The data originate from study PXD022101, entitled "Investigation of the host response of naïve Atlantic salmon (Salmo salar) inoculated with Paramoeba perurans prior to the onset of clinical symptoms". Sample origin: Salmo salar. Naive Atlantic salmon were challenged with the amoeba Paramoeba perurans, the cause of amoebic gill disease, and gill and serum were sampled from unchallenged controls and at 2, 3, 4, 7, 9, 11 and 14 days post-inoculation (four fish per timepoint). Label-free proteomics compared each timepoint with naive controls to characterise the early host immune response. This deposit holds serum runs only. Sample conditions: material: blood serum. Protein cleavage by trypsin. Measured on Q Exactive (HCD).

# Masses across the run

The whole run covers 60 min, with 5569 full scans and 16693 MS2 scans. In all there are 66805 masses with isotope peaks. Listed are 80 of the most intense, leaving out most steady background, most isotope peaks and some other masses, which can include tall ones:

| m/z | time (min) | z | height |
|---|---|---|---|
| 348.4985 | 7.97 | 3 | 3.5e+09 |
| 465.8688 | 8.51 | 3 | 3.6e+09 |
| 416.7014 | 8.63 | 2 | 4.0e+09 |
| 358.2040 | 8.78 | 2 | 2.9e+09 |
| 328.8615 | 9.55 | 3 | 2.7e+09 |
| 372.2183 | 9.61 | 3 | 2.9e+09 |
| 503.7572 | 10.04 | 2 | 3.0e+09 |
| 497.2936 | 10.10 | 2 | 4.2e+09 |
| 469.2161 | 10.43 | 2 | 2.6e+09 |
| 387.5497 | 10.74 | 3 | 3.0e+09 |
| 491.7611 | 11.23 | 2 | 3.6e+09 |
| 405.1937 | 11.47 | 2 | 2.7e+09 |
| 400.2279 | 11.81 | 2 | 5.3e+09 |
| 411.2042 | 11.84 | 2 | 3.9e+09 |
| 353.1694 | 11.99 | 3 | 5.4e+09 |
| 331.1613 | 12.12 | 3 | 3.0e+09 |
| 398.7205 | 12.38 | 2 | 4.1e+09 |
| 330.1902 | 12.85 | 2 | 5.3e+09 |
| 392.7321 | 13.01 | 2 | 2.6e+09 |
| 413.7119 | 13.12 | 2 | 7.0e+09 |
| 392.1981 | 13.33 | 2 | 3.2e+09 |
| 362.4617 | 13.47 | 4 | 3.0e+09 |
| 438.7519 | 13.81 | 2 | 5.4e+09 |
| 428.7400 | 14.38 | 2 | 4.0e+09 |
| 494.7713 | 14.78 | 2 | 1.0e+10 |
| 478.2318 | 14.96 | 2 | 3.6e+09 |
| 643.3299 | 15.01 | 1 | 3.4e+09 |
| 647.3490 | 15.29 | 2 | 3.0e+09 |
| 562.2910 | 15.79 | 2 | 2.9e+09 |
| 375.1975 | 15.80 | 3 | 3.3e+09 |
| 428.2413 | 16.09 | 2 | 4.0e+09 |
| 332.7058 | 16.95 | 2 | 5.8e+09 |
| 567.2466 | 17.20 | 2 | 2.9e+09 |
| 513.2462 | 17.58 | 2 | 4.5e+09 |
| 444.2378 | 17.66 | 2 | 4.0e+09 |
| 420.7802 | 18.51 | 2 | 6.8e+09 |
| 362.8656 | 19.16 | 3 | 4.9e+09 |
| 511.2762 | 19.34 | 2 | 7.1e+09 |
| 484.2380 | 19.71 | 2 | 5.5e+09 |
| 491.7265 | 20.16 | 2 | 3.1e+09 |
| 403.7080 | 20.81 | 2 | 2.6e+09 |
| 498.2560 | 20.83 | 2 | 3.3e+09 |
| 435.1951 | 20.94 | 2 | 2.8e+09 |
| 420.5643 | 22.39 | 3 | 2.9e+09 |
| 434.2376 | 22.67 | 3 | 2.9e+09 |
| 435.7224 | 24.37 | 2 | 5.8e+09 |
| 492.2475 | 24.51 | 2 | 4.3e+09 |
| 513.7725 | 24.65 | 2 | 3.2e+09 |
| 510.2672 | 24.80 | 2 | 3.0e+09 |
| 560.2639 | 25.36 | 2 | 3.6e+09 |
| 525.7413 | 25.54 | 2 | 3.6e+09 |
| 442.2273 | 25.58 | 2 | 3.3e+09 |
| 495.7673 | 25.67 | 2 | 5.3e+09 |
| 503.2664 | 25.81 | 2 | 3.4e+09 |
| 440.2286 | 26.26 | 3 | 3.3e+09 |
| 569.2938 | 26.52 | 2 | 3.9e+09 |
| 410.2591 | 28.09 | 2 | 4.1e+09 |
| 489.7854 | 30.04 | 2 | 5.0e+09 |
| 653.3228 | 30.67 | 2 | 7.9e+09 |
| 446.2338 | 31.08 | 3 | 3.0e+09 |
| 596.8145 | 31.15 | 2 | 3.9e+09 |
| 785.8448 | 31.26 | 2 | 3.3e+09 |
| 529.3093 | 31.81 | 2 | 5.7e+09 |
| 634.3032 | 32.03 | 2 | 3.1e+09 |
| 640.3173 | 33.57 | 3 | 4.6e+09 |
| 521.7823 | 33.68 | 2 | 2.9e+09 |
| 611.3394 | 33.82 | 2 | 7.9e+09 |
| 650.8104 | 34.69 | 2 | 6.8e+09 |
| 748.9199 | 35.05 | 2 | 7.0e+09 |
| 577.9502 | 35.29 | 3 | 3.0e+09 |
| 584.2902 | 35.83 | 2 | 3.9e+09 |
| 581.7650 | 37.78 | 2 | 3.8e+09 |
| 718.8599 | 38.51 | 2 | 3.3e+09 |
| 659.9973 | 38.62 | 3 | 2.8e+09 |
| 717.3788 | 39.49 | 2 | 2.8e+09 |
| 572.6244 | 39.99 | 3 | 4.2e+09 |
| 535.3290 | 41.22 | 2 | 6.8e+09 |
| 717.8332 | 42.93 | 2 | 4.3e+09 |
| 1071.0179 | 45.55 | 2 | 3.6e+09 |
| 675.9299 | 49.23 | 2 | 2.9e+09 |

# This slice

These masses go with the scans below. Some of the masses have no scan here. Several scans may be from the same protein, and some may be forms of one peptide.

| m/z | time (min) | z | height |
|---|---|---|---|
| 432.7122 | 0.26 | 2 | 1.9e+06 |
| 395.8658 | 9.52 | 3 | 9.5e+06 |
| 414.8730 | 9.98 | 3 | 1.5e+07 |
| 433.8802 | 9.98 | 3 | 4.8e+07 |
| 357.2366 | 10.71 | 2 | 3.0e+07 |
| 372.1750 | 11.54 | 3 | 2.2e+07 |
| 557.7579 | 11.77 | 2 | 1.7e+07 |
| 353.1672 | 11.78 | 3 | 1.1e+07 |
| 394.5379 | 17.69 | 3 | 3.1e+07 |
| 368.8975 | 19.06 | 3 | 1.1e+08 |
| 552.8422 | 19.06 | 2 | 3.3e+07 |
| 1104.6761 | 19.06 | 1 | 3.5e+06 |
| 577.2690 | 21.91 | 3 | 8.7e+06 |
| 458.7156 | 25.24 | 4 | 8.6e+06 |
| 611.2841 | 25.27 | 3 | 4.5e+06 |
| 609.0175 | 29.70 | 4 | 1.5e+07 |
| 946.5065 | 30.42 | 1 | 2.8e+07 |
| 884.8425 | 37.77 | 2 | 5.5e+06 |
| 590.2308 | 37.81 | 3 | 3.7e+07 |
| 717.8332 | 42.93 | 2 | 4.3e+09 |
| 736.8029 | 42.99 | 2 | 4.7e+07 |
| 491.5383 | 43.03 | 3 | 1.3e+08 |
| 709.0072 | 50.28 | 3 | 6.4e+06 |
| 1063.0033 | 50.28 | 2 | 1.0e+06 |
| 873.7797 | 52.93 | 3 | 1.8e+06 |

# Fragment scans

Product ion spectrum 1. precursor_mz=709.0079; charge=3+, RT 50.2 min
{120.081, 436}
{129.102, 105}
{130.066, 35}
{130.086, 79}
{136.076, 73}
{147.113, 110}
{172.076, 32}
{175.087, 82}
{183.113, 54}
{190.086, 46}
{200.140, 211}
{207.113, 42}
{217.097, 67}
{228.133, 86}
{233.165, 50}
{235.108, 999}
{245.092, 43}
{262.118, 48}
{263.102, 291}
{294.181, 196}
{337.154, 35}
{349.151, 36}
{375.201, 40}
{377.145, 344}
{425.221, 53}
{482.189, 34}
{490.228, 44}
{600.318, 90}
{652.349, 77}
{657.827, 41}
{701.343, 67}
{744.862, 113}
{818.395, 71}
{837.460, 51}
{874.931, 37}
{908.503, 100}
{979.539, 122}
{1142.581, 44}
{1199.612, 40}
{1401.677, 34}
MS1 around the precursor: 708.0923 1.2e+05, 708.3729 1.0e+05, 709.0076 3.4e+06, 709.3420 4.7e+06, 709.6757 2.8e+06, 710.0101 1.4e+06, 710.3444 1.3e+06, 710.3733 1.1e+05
Putative IDs:
- DFNLFSSDGYAAK(+57.02)NLMFK (prob. 90%)
From: Serotransferrin-1 (tf1, P80426) (or a close relative)
Assigned peaks:
147.11: y1
294.18: y2
425.22: y3
652.35: y5
837.46: y6
908.50: y7
979.54: y8
1199.61: y10
600.32: y10++
657.83: y11++
1401.68: y12
701.34: y12++
744.86: y13++
818.40: y14++
874.93: y15++
263.10: b2
377.15: b3
490.23: b4
129.10: y1-H2O
130.09: y1-NH3
245.09: b2-H2O
235.11: a2
349.15: a3
200.14: int(NL-CO)
228.13: int(NL)
262.12: int(FN)
375.20: int(FNL)
120.08: imm(F)
136.08: imm(Y)

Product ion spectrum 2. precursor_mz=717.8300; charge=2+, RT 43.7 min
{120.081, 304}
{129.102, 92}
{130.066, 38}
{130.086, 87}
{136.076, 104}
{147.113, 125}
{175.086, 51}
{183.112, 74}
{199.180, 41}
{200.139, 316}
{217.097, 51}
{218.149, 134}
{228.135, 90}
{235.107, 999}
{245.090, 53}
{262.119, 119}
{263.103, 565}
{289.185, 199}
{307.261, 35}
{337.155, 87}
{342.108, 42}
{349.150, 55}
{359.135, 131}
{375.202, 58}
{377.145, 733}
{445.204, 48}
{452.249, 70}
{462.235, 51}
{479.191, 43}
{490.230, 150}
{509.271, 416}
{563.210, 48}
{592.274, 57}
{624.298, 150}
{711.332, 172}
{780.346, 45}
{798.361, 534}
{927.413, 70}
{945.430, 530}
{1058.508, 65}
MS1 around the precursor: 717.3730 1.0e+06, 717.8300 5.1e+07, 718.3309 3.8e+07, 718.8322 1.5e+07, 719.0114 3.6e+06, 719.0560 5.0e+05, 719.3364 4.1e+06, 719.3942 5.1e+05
Against scan 1, this peptide measures about 690.36 Da lighter. Recurring here: scan 1's b2, b3, b4 and y1. Moved by the same mass: that scan's y7 to 218.15 (y2 here), y8 to 289.19 (y3 here), y12 to 711.33 (y7 here).
Putative IDs:
- DFNLFSSDGYAAK (prob. 99%)
From: Serotransferrin-1 (tf1, P80426) (or a close relative)
Assigned peaks:
147.11: y1
218.15: y2
289.19: y3
452.25: y4
509.27: y5
624.30: y6
711.33: y7
798.36: y8
945.43: y9
1058.51: y10
263.10: b2
377.15: b3
490.23: b4
129.10: y1-H2O
130.09: y1-NH3
200.14: y2-H2O
780.35: y8-H2O
927.41: y9-H2O
245.09: b2-H2O
359.14: b3-H2O
235.11: a2
349.15: a3
462.24: a4
228.14: int(NL)
262.12: int(FN)
375.20: int(FNL)
120.08: imm(F)
136.08: imm(Y)

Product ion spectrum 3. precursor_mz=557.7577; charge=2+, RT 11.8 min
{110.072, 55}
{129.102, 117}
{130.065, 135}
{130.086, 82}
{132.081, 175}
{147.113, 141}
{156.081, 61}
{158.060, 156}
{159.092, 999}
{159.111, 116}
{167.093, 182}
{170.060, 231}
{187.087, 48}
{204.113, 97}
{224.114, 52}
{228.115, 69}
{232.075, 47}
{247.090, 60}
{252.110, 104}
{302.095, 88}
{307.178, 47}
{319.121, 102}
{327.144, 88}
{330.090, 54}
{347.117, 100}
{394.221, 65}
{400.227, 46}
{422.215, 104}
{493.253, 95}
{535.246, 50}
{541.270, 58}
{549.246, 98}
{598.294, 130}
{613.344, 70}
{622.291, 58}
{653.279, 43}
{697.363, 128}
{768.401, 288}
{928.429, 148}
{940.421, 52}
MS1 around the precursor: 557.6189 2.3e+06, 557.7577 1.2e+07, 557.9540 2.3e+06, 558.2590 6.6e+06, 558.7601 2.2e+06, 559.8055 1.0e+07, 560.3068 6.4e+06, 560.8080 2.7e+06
Putative IDs:
- WC(+57.02)AVGH(+57.02)AEK (prob. 65%)
- WC(+57.02)AVGHAE(+57.02)K (prob. 10%)
From: Serotransferrin-1 (tf1, P80426) (or a close relative), if the peptide is right
Assigned peaks (top candidate):
147.11: y1
541.27: y4
598.29: y5
697.36: y6
768.40: y7
928.43: y8
347.12: b2
129.10: y1-H2O
130.09: y1-NH3
319.12: a2
549.25: parent-NH3++
224.11: int(GH(+57.02)-CO)
232.08: int(C(+57.02)A)
252.11: int(GH(+57.02))
422.22: int(AVGH(+57.02))
110.07: imm(H)
159.09: imm(W)

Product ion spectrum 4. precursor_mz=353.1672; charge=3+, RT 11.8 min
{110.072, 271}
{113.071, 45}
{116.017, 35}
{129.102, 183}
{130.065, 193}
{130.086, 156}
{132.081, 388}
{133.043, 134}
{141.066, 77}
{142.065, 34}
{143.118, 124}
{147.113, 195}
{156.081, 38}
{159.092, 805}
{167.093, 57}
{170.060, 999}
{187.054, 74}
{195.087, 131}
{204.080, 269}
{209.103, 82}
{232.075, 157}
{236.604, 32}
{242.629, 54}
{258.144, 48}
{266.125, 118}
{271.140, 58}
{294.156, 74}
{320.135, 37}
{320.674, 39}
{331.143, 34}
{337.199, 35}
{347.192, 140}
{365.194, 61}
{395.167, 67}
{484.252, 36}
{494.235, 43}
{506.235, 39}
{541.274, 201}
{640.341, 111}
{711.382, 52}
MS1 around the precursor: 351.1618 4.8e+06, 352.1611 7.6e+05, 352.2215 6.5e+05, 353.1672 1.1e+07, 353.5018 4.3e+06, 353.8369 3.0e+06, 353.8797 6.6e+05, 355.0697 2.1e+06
Putative IDs:
- WC(+57.02)AVGHAEK (prob. 99%)
From: Serotransferrin-1 (tf1, P80426) (or a close relative)
Assigned peaks:
147.11: y1
347.19: y3
484.25: y4
242.63: y4++
541.27: y5
271.14: y5++
640.34: y6
320.67: y6++
711.38: y7
129.10: y1-H2O
130.09: y1-NH3
258.14: y2-H2O
266.13: int(GHA)
294.16: int(VGH)
331.14: int(C(+57.02)AV)
365.19: int(AVGH)
395.17: int(GHAE)
110.07: imm(H)
133.04: imm(C(cam))
159.09: imm(W)

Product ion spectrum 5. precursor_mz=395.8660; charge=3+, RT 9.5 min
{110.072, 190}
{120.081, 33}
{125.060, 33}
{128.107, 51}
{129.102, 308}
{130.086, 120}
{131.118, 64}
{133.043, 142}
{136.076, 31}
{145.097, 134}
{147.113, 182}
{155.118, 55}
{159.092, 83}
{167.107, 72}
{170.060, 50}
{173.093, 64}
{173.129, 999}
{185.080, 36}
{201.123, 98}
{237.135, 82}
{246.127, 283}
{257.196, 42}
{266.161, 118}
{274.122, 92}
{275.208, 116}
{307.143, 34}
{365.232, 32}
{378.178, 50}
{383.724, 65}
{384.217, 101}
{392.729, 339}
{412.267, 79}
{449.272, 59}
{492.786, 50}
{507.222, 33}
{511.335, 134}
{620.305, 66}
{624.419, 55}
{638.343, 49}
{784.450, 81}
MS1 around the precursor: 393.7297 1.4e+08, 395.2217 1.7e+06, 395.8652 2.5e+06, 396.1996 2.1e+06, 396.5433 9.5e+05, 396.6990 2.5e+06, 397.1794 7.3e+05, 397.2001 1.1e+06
Putative IDs: none found

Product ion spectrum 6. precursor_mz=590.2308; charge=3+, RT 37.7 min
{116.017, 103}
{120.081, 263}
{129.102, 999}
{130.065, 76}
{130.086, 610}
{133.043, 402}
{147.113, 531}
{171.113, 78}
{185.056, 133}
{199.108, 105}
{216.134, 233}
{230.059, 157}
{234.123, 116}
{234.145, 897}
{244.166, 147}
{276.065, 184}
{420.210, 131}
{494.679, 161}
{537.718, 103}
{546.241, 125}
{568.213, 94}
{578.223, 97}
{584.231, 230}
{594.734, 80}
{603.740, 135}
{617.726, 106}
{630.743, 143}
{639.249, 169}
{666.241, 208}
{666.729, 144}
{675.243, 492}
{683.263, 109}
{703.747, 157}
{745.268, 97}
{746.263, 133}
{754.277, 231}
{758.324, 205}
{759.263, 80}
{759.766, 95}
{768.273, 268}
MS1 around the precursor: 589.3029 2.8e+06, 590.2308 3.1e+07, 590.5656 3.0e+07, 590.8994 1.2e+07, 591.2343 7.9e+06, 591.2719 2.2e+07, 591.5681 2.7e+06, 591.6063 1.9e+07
Putative IDs:
- C(+57.02)DTWTINSFADGESK with a calcium ion in place of two protons (+37.947 Da) (unlocalised) (prob. 40%)
From: Serotransferrin-1 (tf1, P80426) (or a close relative), if the peptide is right
Assigned peaks:
147.11: y1
234.15: y2
420.21: y4
276.07: b2
129.10: y1-H2O
130.09: y1-NH3
216.13: y2-H2O
133.04: a1
584.23: parent-H2O+++
120.08: imm(F)

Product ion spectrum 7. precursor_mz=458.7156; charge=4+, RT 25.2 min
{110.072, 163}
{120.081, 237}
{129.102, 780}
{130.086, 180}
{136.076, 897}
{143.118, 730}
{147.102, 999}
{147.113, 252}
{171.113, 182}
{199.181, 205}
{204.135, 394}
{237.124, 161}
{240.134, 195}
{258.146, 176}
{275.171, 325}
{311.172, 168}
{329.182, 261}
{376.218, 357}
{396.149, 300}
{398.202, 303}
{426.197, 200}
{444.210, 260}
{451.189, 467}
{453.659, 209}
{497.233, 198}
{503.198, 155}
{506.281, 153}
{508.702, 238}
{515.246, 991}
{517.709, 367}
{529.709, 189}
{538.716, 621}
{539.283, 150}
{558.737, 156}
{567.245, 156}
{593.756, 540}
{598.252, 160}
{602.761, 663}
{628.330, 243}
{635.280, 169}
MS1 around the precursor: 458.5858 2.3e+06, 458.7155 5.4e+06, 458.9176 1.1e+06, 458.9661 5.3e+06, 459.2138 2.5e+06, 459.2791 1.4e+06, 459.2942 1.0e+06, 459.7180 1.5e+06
Putative IDs:
- KEADAIAVDGGEVYTAGK + a calcium ion in place of two protons (+37.947 Da) (site open) (prob. 90%)
From: Serotransferrin-1 (tf1, P80426) (or a close relative)
Assigned peaks:
147.11: y1
204.14: y2
275.17: y3
376.22: y4
539.28: y5
517.71: y10++
567.25: y11++
602.76: y12++
258.15: b2
329.18: b3
444.21: b4
515.25: b5
628.33: b6
129.10: y1-H2O
130.09: y1-NH3
508.70: y10-H2O++
593.76: y12-H2O++
240.13: b2-H2O
311.17: b3-H2O
426.20: b4-H2O
497.23: b5-H2O
143.12: int(AV-CO)
171.11: int(AV)
136.08: imm(Y)

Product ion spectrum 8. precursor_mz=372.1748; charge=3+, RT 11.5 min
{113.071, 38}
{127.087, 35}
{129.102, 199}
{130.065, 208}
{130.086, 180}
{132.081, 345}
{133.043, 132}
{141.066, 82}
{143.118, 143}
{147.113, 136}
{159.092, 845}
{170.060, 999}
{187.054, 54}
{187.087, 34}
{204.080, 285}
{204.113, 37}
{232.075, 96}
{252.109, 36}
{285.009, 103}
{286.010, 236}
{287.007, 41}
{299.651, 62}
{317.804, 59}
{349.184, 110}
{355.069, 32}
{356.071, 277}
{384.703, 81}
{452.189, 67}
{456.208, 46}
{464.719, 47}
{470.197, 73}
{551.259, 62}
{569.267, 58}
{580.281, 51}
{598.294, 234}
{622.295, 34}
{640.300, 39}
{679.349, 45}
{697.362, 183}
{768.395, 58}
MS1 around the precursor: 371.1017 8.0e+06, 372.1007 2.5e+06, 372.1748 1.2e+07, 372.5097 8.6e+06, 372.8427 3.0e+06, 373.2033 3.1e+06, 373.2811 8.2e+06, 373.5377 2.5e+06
Compared with scan 4, the neutral mass is about 57.02 Da heavier. The peaks in common include scan 4's y1. Moved by the same mass, divided by the ion's charge: that scan's y5 to 598.29, y5++ to 299.65, y6 to 697.36, y6++ to 349.18, y7 to 768.40.
Putative IDs:
- WC(+57.02)AVGH(+57.02)AEK (prob. 65%)
- WC(+57.02)AVGHAE(+57.02)K (prob. 5%)
From: Serotransferrin-1 (tf1, P80426) (or a close relative), if the peptide is right
Assigned peaks (top candidate):
147.11: y1
598.29: y5
299.65: y5++
697.36: y6
349.18: y6++
768.40: y7
384.70: y7++
464.72: y8++
129.10: y1-H2O
130.09: y1-NH3
580.28: y5-H2O
679.35: y6-H2O
456.21: y8-NH3++
452.19: int(GH(+57.02)AE)
133.04: imm(C(cam))
159.09: imm(W)

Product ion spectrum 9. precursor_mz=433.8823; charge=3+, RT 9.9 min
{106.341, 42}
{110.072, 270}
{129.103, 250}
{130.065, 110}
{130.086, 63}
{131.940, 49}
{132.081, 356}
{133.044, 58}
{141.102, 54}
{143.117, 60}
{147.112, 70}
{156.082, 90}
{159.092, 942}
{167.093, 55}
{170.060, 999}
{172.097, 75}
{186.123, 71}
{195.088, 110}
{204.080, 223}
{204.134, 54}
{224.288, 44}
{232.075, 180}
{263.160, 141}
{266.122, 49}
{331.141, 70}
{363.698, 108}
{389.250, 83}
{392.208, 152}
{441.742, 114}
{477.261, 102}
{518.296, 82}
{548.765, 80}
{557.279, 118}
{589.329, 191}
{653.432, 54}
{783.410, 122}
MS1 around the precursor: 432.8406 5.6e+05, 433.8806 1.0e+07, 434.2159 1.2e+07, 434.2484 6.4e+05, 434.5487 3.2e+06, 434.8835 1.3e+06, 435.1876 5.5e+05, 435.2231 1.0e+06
Relative to scan 4, this peptide measures about 242.15 Da heavier. Recurring here: that scan's y1. Shifted by that mass, divided by the ion's charge: scan 4's y3 to 589.33 (y5 here), y4++ to 363.70 (y6++ here), y5 to 783.41 (y7 here), y5++ to 392.21 (y7++ here), y6++ to 441.74 (y8++ here).
Putative IDs:
- WC(+57.02)AVGHAEK(+57.02)GK (prob. 75%)
From: Serotransferrin-1 (tf1, P80426) (or a close relative), if the peptide is right
Assigned peaks:
147.11: y1
204.13: y2
389.25: y3
518.30: y4
589.33: y5
363.70: y6++
783.41: y7
392.21: y7++
441.74: y8++
477.26: y9++
557.28: y10++
129.10: y1-H2O
130.09: y1-NH3
186.12: y2-H2O
548.77: y10-NH3++
167.09: int(GH-CO)
195.09: int(GH)
204.08: int(C(+57.02)A-CO)
232.08: int(C(+57.02)A)
266.12: int(GHA)
331.14: int(C(+57.02)AV)
110.07: imm(H)
133.04: imm(C(cam))
159.09: imm(W)

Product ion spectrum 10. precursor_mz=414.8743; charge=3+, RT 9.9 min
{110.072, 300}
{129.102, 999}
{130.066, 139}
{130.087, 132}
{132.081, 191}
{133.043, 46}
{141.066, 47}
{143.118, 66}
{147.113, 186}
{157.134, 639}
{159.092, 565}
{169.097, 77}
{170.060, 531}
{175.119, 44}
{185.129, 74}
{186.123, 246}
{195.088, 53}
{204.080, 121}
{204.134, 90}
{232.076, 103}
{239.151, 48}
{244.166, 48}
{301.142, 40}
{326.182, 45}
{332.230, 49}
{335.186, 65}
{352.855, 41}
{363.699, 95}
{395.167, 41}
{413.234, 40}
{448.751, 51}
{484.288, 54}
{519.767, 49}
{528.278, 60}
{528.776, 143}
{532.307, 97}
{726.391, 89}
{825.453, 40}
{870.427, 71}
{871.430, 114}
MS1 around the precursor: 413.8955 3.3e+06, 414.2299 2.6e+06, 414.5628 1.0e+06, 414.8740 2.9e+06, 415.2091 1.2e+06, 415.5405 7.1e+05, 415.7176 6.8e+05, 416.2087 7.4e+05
Against scan 4, this peptide measures about 185.12 Da heavier. Shared peaks include scan 4's y1. Shifted by that mass, divided by the ion's charge: scan 4's y3 to 532.31 (y5 here), y4++ to 335.19 (y6++ here), y5 to 726.39 (y7 here), y5++ to 363.70 (y7++ here), y6 to 825.45 (y8 here).
Putative IDs:
- WC(+57.02)AVGHAEKGK (prob. 99%)
From: Serotransferrin-1 (tf1, P80426) (or a close relative)
Assigned peaks:
147.11: y1
204.13: y2
332.23: y3
532.31: y5
335.19: y6++
726.39: y7
363.70: y7++
825.45: y8
413.23: y8++
448.75: y9++
129.10: y1-H2O
130.09: y1-NH3
186.12: y2-H2O
326.18: y6-H2O++
519.77: y10-H2O++
395.17: int(GHAE)
110.07: imm(H)
133.04: imm(C(cam))
159.09: imm(W)

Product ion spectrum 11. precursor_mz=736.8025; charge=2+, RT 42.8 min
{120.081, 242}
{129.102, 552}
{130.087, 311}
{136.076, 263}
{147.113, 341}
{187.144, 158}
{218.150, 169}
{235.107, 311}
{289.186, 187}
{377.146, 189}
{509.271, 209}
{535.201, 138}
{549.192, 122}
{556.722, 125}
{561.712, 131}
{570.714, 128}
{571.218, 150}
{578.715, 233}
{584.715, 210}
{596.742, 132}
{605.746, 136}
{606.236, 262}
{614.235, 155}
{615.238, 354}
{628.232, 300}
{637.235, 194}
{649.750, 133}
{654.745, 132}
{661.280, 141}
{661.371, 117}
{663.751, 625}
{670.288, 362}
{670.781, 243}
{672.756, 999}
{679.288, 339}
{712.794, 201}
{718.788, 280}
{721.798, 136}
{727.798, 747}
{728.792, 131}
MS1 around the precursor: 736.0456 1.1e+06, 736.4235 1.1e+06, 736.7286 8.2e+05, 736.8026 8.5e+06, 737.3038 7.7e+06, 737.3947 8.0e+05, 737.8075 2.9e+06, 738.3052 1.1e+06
Against scan 2, the neutral mass is about 37.94 Da heavier. Shared peaks include that scan's b3, y1, y2, y3 and y5.
Putative IDs:
- DFNLFSSDGYAAK, carrying a calcium ion in place of two protons (+37.947 Da) at an undetermined site (prob. 90%)
From: Serotransferrin-1 (tf1, P80426) (or a close relative)
Assigned peaks:
147.11: y1
218.15: y2
289.19: y3
509.27: y5
679.29: y12++
377.15: b3
129.10: y1-H2O
130.09: y1-NH3
596.74: y11-H2O++
670.29: y12-H2O++
670.78: y12-NH3++
235.11: a2
727.80: parent-H2O++
120.08: imm(F)
136.08: imm(Y)

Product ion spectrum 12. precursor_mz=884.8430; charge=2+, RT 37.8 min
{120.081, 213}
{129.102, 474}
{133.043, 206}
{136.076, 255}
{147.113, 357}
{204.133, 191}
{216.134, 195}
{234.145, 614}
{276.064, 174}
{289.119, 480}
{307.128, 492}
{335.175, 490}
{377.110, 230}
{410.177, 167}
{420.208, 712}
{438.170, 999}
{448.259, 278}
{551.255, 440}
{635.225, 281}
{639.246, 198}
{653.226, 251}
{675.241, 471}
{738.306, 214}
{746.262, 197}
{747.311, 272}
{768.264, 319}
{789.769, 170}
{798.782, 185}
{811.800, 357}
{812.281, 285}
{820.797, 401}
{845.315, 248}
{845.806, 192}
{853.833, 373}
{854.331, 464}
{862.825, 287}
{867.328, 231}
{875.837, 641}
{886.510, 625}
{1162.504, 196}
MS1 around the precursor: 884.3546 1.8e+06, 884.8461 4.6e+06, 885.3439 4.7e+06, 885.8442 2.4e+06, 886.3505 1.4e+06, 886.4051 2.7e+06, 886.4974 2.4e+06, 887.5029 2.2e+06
Putative IDs:
- C(+57.02)DTWTINSFADGESK with a calcium ion in place of two protons (+37.947 Da) (unlocalised) (prob. 40%)
From: Serotransferrin-1 (tf1, P80426) (or a close relative), if the peptide is right
Assigned peaks:
147.11: y1
234.15: y2
420.21: y4
747.31: y13++
276.06: b2
377.11: b3
129.10: y1-H2O
216.13: y2-H2O
738.31: y13-H2O++
133.04: a1
875.84: parent-H2O++
120.08: imm(F)

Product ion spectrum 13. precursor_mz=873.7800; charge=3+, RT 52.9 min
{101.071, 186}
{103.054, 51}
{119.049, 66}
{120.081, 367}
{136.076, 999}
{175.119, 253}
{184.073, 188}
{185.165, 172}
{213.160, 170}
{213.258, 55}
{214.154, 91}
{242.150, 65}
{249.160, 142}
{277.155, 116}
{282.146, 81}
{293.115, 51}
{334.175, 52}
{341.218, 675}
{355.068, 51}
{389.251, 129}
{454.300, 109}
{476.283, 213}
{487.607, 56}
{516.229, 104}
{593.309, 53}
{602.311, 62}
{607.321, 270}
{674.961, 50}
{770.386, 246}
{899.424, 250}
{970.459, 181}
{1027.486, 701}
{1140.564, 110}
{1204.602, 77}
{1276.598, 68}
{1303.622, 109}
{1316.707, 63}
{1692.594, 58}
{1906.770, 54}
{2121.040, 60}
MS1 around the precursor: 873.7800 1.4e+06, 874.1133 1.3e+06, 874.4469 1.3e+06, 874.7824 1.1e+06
Putative IDs:
- LVQLPTTTDSFLYLGAEYMSTIR (prob. 99%)
From: Serotransferrin-1 (tf1, P80426) (or a close relative)
Assigned peaks:
175.12: y1
389.25: y3
476.28: y4
607.32: y5
770.39: y6
899.42: y7
970.46: y8
1027.49: y9
1140.56: y10
1303.62: y11
213.16: b2
341.22: b3
454.30: b4
1316.71: b12
185.17: a2
214.15: int(QL-CO)
242.15: int(QL)
249.16: int(LY-CO)
277.16: int(LY)
293.12: int(EY)
334.18: int(YLG)
516.23: int(PTTTD)
101.07: imm(Q)
120.08: imm(F)
136.08: imm(Y)

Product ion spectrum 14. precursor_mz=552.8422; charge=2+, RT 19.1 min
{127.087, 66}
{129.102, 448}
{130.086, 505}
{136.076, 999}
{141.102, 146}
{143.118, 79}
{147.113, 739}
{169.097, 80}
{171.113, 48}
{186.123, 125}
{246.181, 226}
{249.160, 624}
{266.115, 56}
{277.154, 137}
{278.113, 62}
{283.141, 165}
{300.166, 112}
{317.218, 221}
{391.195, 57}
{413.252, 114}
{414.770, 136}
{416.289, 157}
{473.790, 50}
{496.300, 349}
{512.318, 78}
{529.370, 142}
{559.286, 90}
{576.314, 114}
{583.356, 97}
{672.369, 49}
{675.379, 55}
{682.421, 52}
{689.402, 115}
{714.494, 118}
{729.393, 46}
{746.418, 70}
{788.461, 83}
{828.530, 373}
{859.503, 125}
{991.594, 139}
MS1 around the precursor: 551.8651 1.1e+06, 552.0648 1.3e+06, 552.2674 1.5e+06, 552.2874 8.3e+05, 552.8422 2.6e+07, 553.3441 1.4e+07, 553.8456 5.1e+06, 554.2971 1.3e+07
Putative IDs:
- IYNK(+57.02)LVAVK (prob. 90%)
From: Serotransferrin-1 (tf1, P80426) (or a close relative)
Assigned peaks:
147.11: y1
246.18: y2
317.22: y3
416.29: y4
529.37: y5
714.49: y6
828.53: y7
414.77: y7++
991.59: y8
496.30: y8++
277.15: b2
391.20: b3
576.31: b4
689.40: b5
788.46: b6
859.50: b7
129.10: y1-H2O
130.09: y1-NH3
559.29: b4-NH3
672.37: b5-NH3
249.16: a2
143.12: int(VA-CO)
171.11: int(VA)
278.11: int(YN)
300.17: int(NK(+57.02))
413.25: int(NK(+57.02)L)
512.32: int(NK(+57.02)LV)
136.08: imm(Y)

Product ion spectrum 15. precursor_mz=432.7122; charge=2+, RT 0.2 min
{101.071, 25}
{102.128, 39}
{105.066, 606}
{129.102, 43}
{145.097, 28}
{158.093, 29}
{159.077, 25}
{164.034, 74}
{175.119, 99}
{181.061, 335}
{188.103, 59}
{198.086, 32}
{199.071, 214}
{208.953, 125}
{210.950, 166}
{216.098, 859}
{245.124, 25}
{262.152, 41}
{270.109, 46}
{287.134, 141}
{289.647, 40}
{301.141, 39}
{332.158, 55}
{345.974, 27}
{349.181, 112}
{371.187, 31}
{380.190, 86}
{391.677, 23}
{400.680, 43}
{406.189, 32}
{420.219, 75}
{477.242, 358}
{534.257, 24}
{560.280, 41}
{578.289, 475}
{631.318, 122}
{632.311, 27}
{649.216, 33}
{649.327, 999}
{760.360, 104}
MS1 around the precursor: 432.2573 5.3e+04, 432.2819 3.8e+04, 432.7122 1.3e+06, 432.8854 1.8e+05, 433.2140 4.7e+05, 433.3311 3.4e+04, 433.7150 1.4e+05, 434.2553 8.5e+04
Putative IDs:
- SQATGASSR (prob. 99%)
From: Serotransferrin-1 (tf1, P80426) (or a close relative)
Assigned peaks:
175.12: y1
262.15: y2
349.18: y3
420.22: y4
477.24: y5
578.29: y6
289.65: y6++
649.33: y7
216.10: b2
287.13: b3
158.09: y1-NH3
245.12: y2-NH3
332.16: y3-NH3
560.28: y6-H2O
631.32: y7-H2O
760.36: y8-NH3
380.19: y8-H2O++
198.09: b2-H2O
199.07: b2-NH3
270.11: b3-NH3
188.10: a2
159.08: int(TG)
101.07: imm(Q)

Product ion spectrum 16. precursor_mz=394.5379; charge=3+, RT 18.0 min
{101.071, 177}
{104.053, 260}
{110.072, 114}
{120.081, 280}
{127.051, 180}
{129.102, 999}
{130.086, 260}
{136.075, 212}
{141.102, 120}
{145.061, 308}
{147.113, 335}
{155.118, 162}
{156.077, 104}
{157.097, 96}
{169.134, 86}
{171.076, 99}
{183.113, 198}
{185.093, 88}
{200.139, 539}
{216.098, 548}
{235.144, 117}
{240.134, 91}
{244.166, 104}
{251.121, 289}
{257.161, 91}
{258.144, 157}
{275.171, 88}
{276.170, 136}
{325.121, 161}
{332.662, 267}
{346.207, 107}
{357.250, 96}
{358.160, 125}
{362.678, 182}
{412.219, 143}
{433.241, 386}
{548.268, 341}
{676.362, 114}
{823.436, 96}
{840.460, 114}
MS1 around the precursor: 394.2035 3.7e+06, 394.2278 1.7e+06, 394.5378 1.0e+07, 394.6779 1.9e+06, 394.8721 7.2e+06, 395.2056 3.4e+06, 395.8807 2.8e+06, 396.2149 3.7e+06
Putative IDs:
- NLMFKDSAQK (prob. 99%)
From: Serotransferrin-1 (tf1, P80426) (or a close relative)
Assigned peaks:
147.11: y1
275.17: y2
346.21: y3
433.24: y4
548.27: y5
676.36: y6
823.44: y7
412.22: y7++
129.10: y1-H2O
130.09: y1-NH3
257.16: y2-H2O
258.14: y2-NH3
200.14: a2
101.07: imm(Q)
104.05: imm(M)
120.08: imm(F)

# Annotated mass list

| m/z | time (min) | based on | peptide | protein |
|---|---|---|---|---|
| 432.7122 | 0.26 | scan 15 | SQATGASSR | tf1 (or a close relative) |
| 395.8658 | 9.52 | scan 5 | unlabelled | - |
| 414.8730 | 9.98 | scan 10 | WC(+57.02)AVGHAEKGK | tf1 (or a close relative) |
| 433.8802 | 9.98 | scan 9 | WC(+57.02)AVGHAEK(+57.02)GK (uncertain) | tf1 (or a close relative), if the peptide is right |
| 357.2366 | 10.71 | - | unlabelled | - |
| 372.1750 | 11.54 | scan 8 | WC(+57.02)AVGH(+57.02)AEK (uncertain) | tf1 (or a close relative), if the peptide is right |
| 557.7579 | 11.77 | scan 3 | WC(+57.02)AVGH(+57.02)AEK (uncertain) | tf1 (or a close relative), if the peptide is right |
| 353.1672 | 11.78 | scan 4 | WC(+57.02)AVGHAEK | tf1 (or a close relative) |
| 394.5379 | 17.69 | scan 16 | NLMFKDSAQK | tf1 (or a close relative) |
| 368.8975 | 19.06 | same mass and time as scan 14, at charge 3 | IYNK(+57.02)LVAVK | tf1 (or a close relative) |
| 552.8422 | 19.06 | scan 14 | IYNK(+57.02)LVAVK | tf1 (or a close relative) |
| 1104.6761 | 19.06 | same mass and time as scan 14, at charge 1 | IYNK(+57.02)LVAVK | tf1 (or a close relative) |
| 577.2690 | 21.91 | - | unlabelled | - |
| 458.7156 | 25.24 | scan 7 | KEADAIAVDGGEVYTAGK with a calcium ion in place of two protons (+37.947 Da) (unlocalised) | tf1 (or a close relative) |
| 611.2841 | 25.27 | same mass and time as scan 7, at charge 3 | KEADAIAVDGGEVYTAGK + a calcium ion in place of two protons (+37.947 Da) (site open) | tf1 (or a close relative) |
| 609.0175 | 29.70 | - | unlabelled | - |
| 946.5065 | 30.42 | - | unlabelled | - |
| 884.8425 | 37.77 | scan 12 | C(+57.02)DTWTINSFADGESK, carrying a calcium ion in place of two protons (+37.947 Da) at an undetermined site (only a guess) | tf1 (or a close relative), if the peptide is right |
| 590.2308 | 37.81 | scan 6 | C(+57.02)DTWTINSFADGESK with a calcium ion in place of two protons (+37.947 Da); the site is not settled (only a guess) | tf1 (or a close relative), if the peptide is right |
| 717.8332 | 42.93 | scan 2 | DFNLFSSDGYAAK | tf1 (or a close relative) |
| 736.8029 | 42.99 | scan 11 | DFNLFSSDGYAAK plus a calcium ion in place of two protons (+37.947 Da), site not determined | tf1 (or a close relative) |
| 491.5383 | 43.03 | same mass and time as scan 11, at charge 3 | DFNLFSSDGYAAK with a calcium ion in place of two protons (+37.947 Da) (unlocalised) | tf1 (or a close relative) |
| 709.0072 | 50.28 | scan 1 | DFNLFSSDGYAAK(+57.02)NLMFK | tf1 (or a close relative) |
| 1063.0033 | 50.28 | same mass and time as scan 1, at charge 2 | DFNLFSSDGYAAK(+57.02)NLMFK | tf1 (or a close relative) |
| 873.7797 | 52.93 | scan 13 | LVQLPTTTDSFLYLGAEYMSTIR | tf1 (or a close relative) |

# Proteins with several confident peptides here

- Scans 1, 2, 4, 7, 10, 11, 13, 14, 15 and 16: 9 peptides of Serotransferrin-1 (tf1, P80426). These scans cover residues 271-325, 330-338, 342-352 and 386-403 of its 690 residues. Each could also come from a close relative. Scans 3, 6, 8, 9 and 12 may belong here too.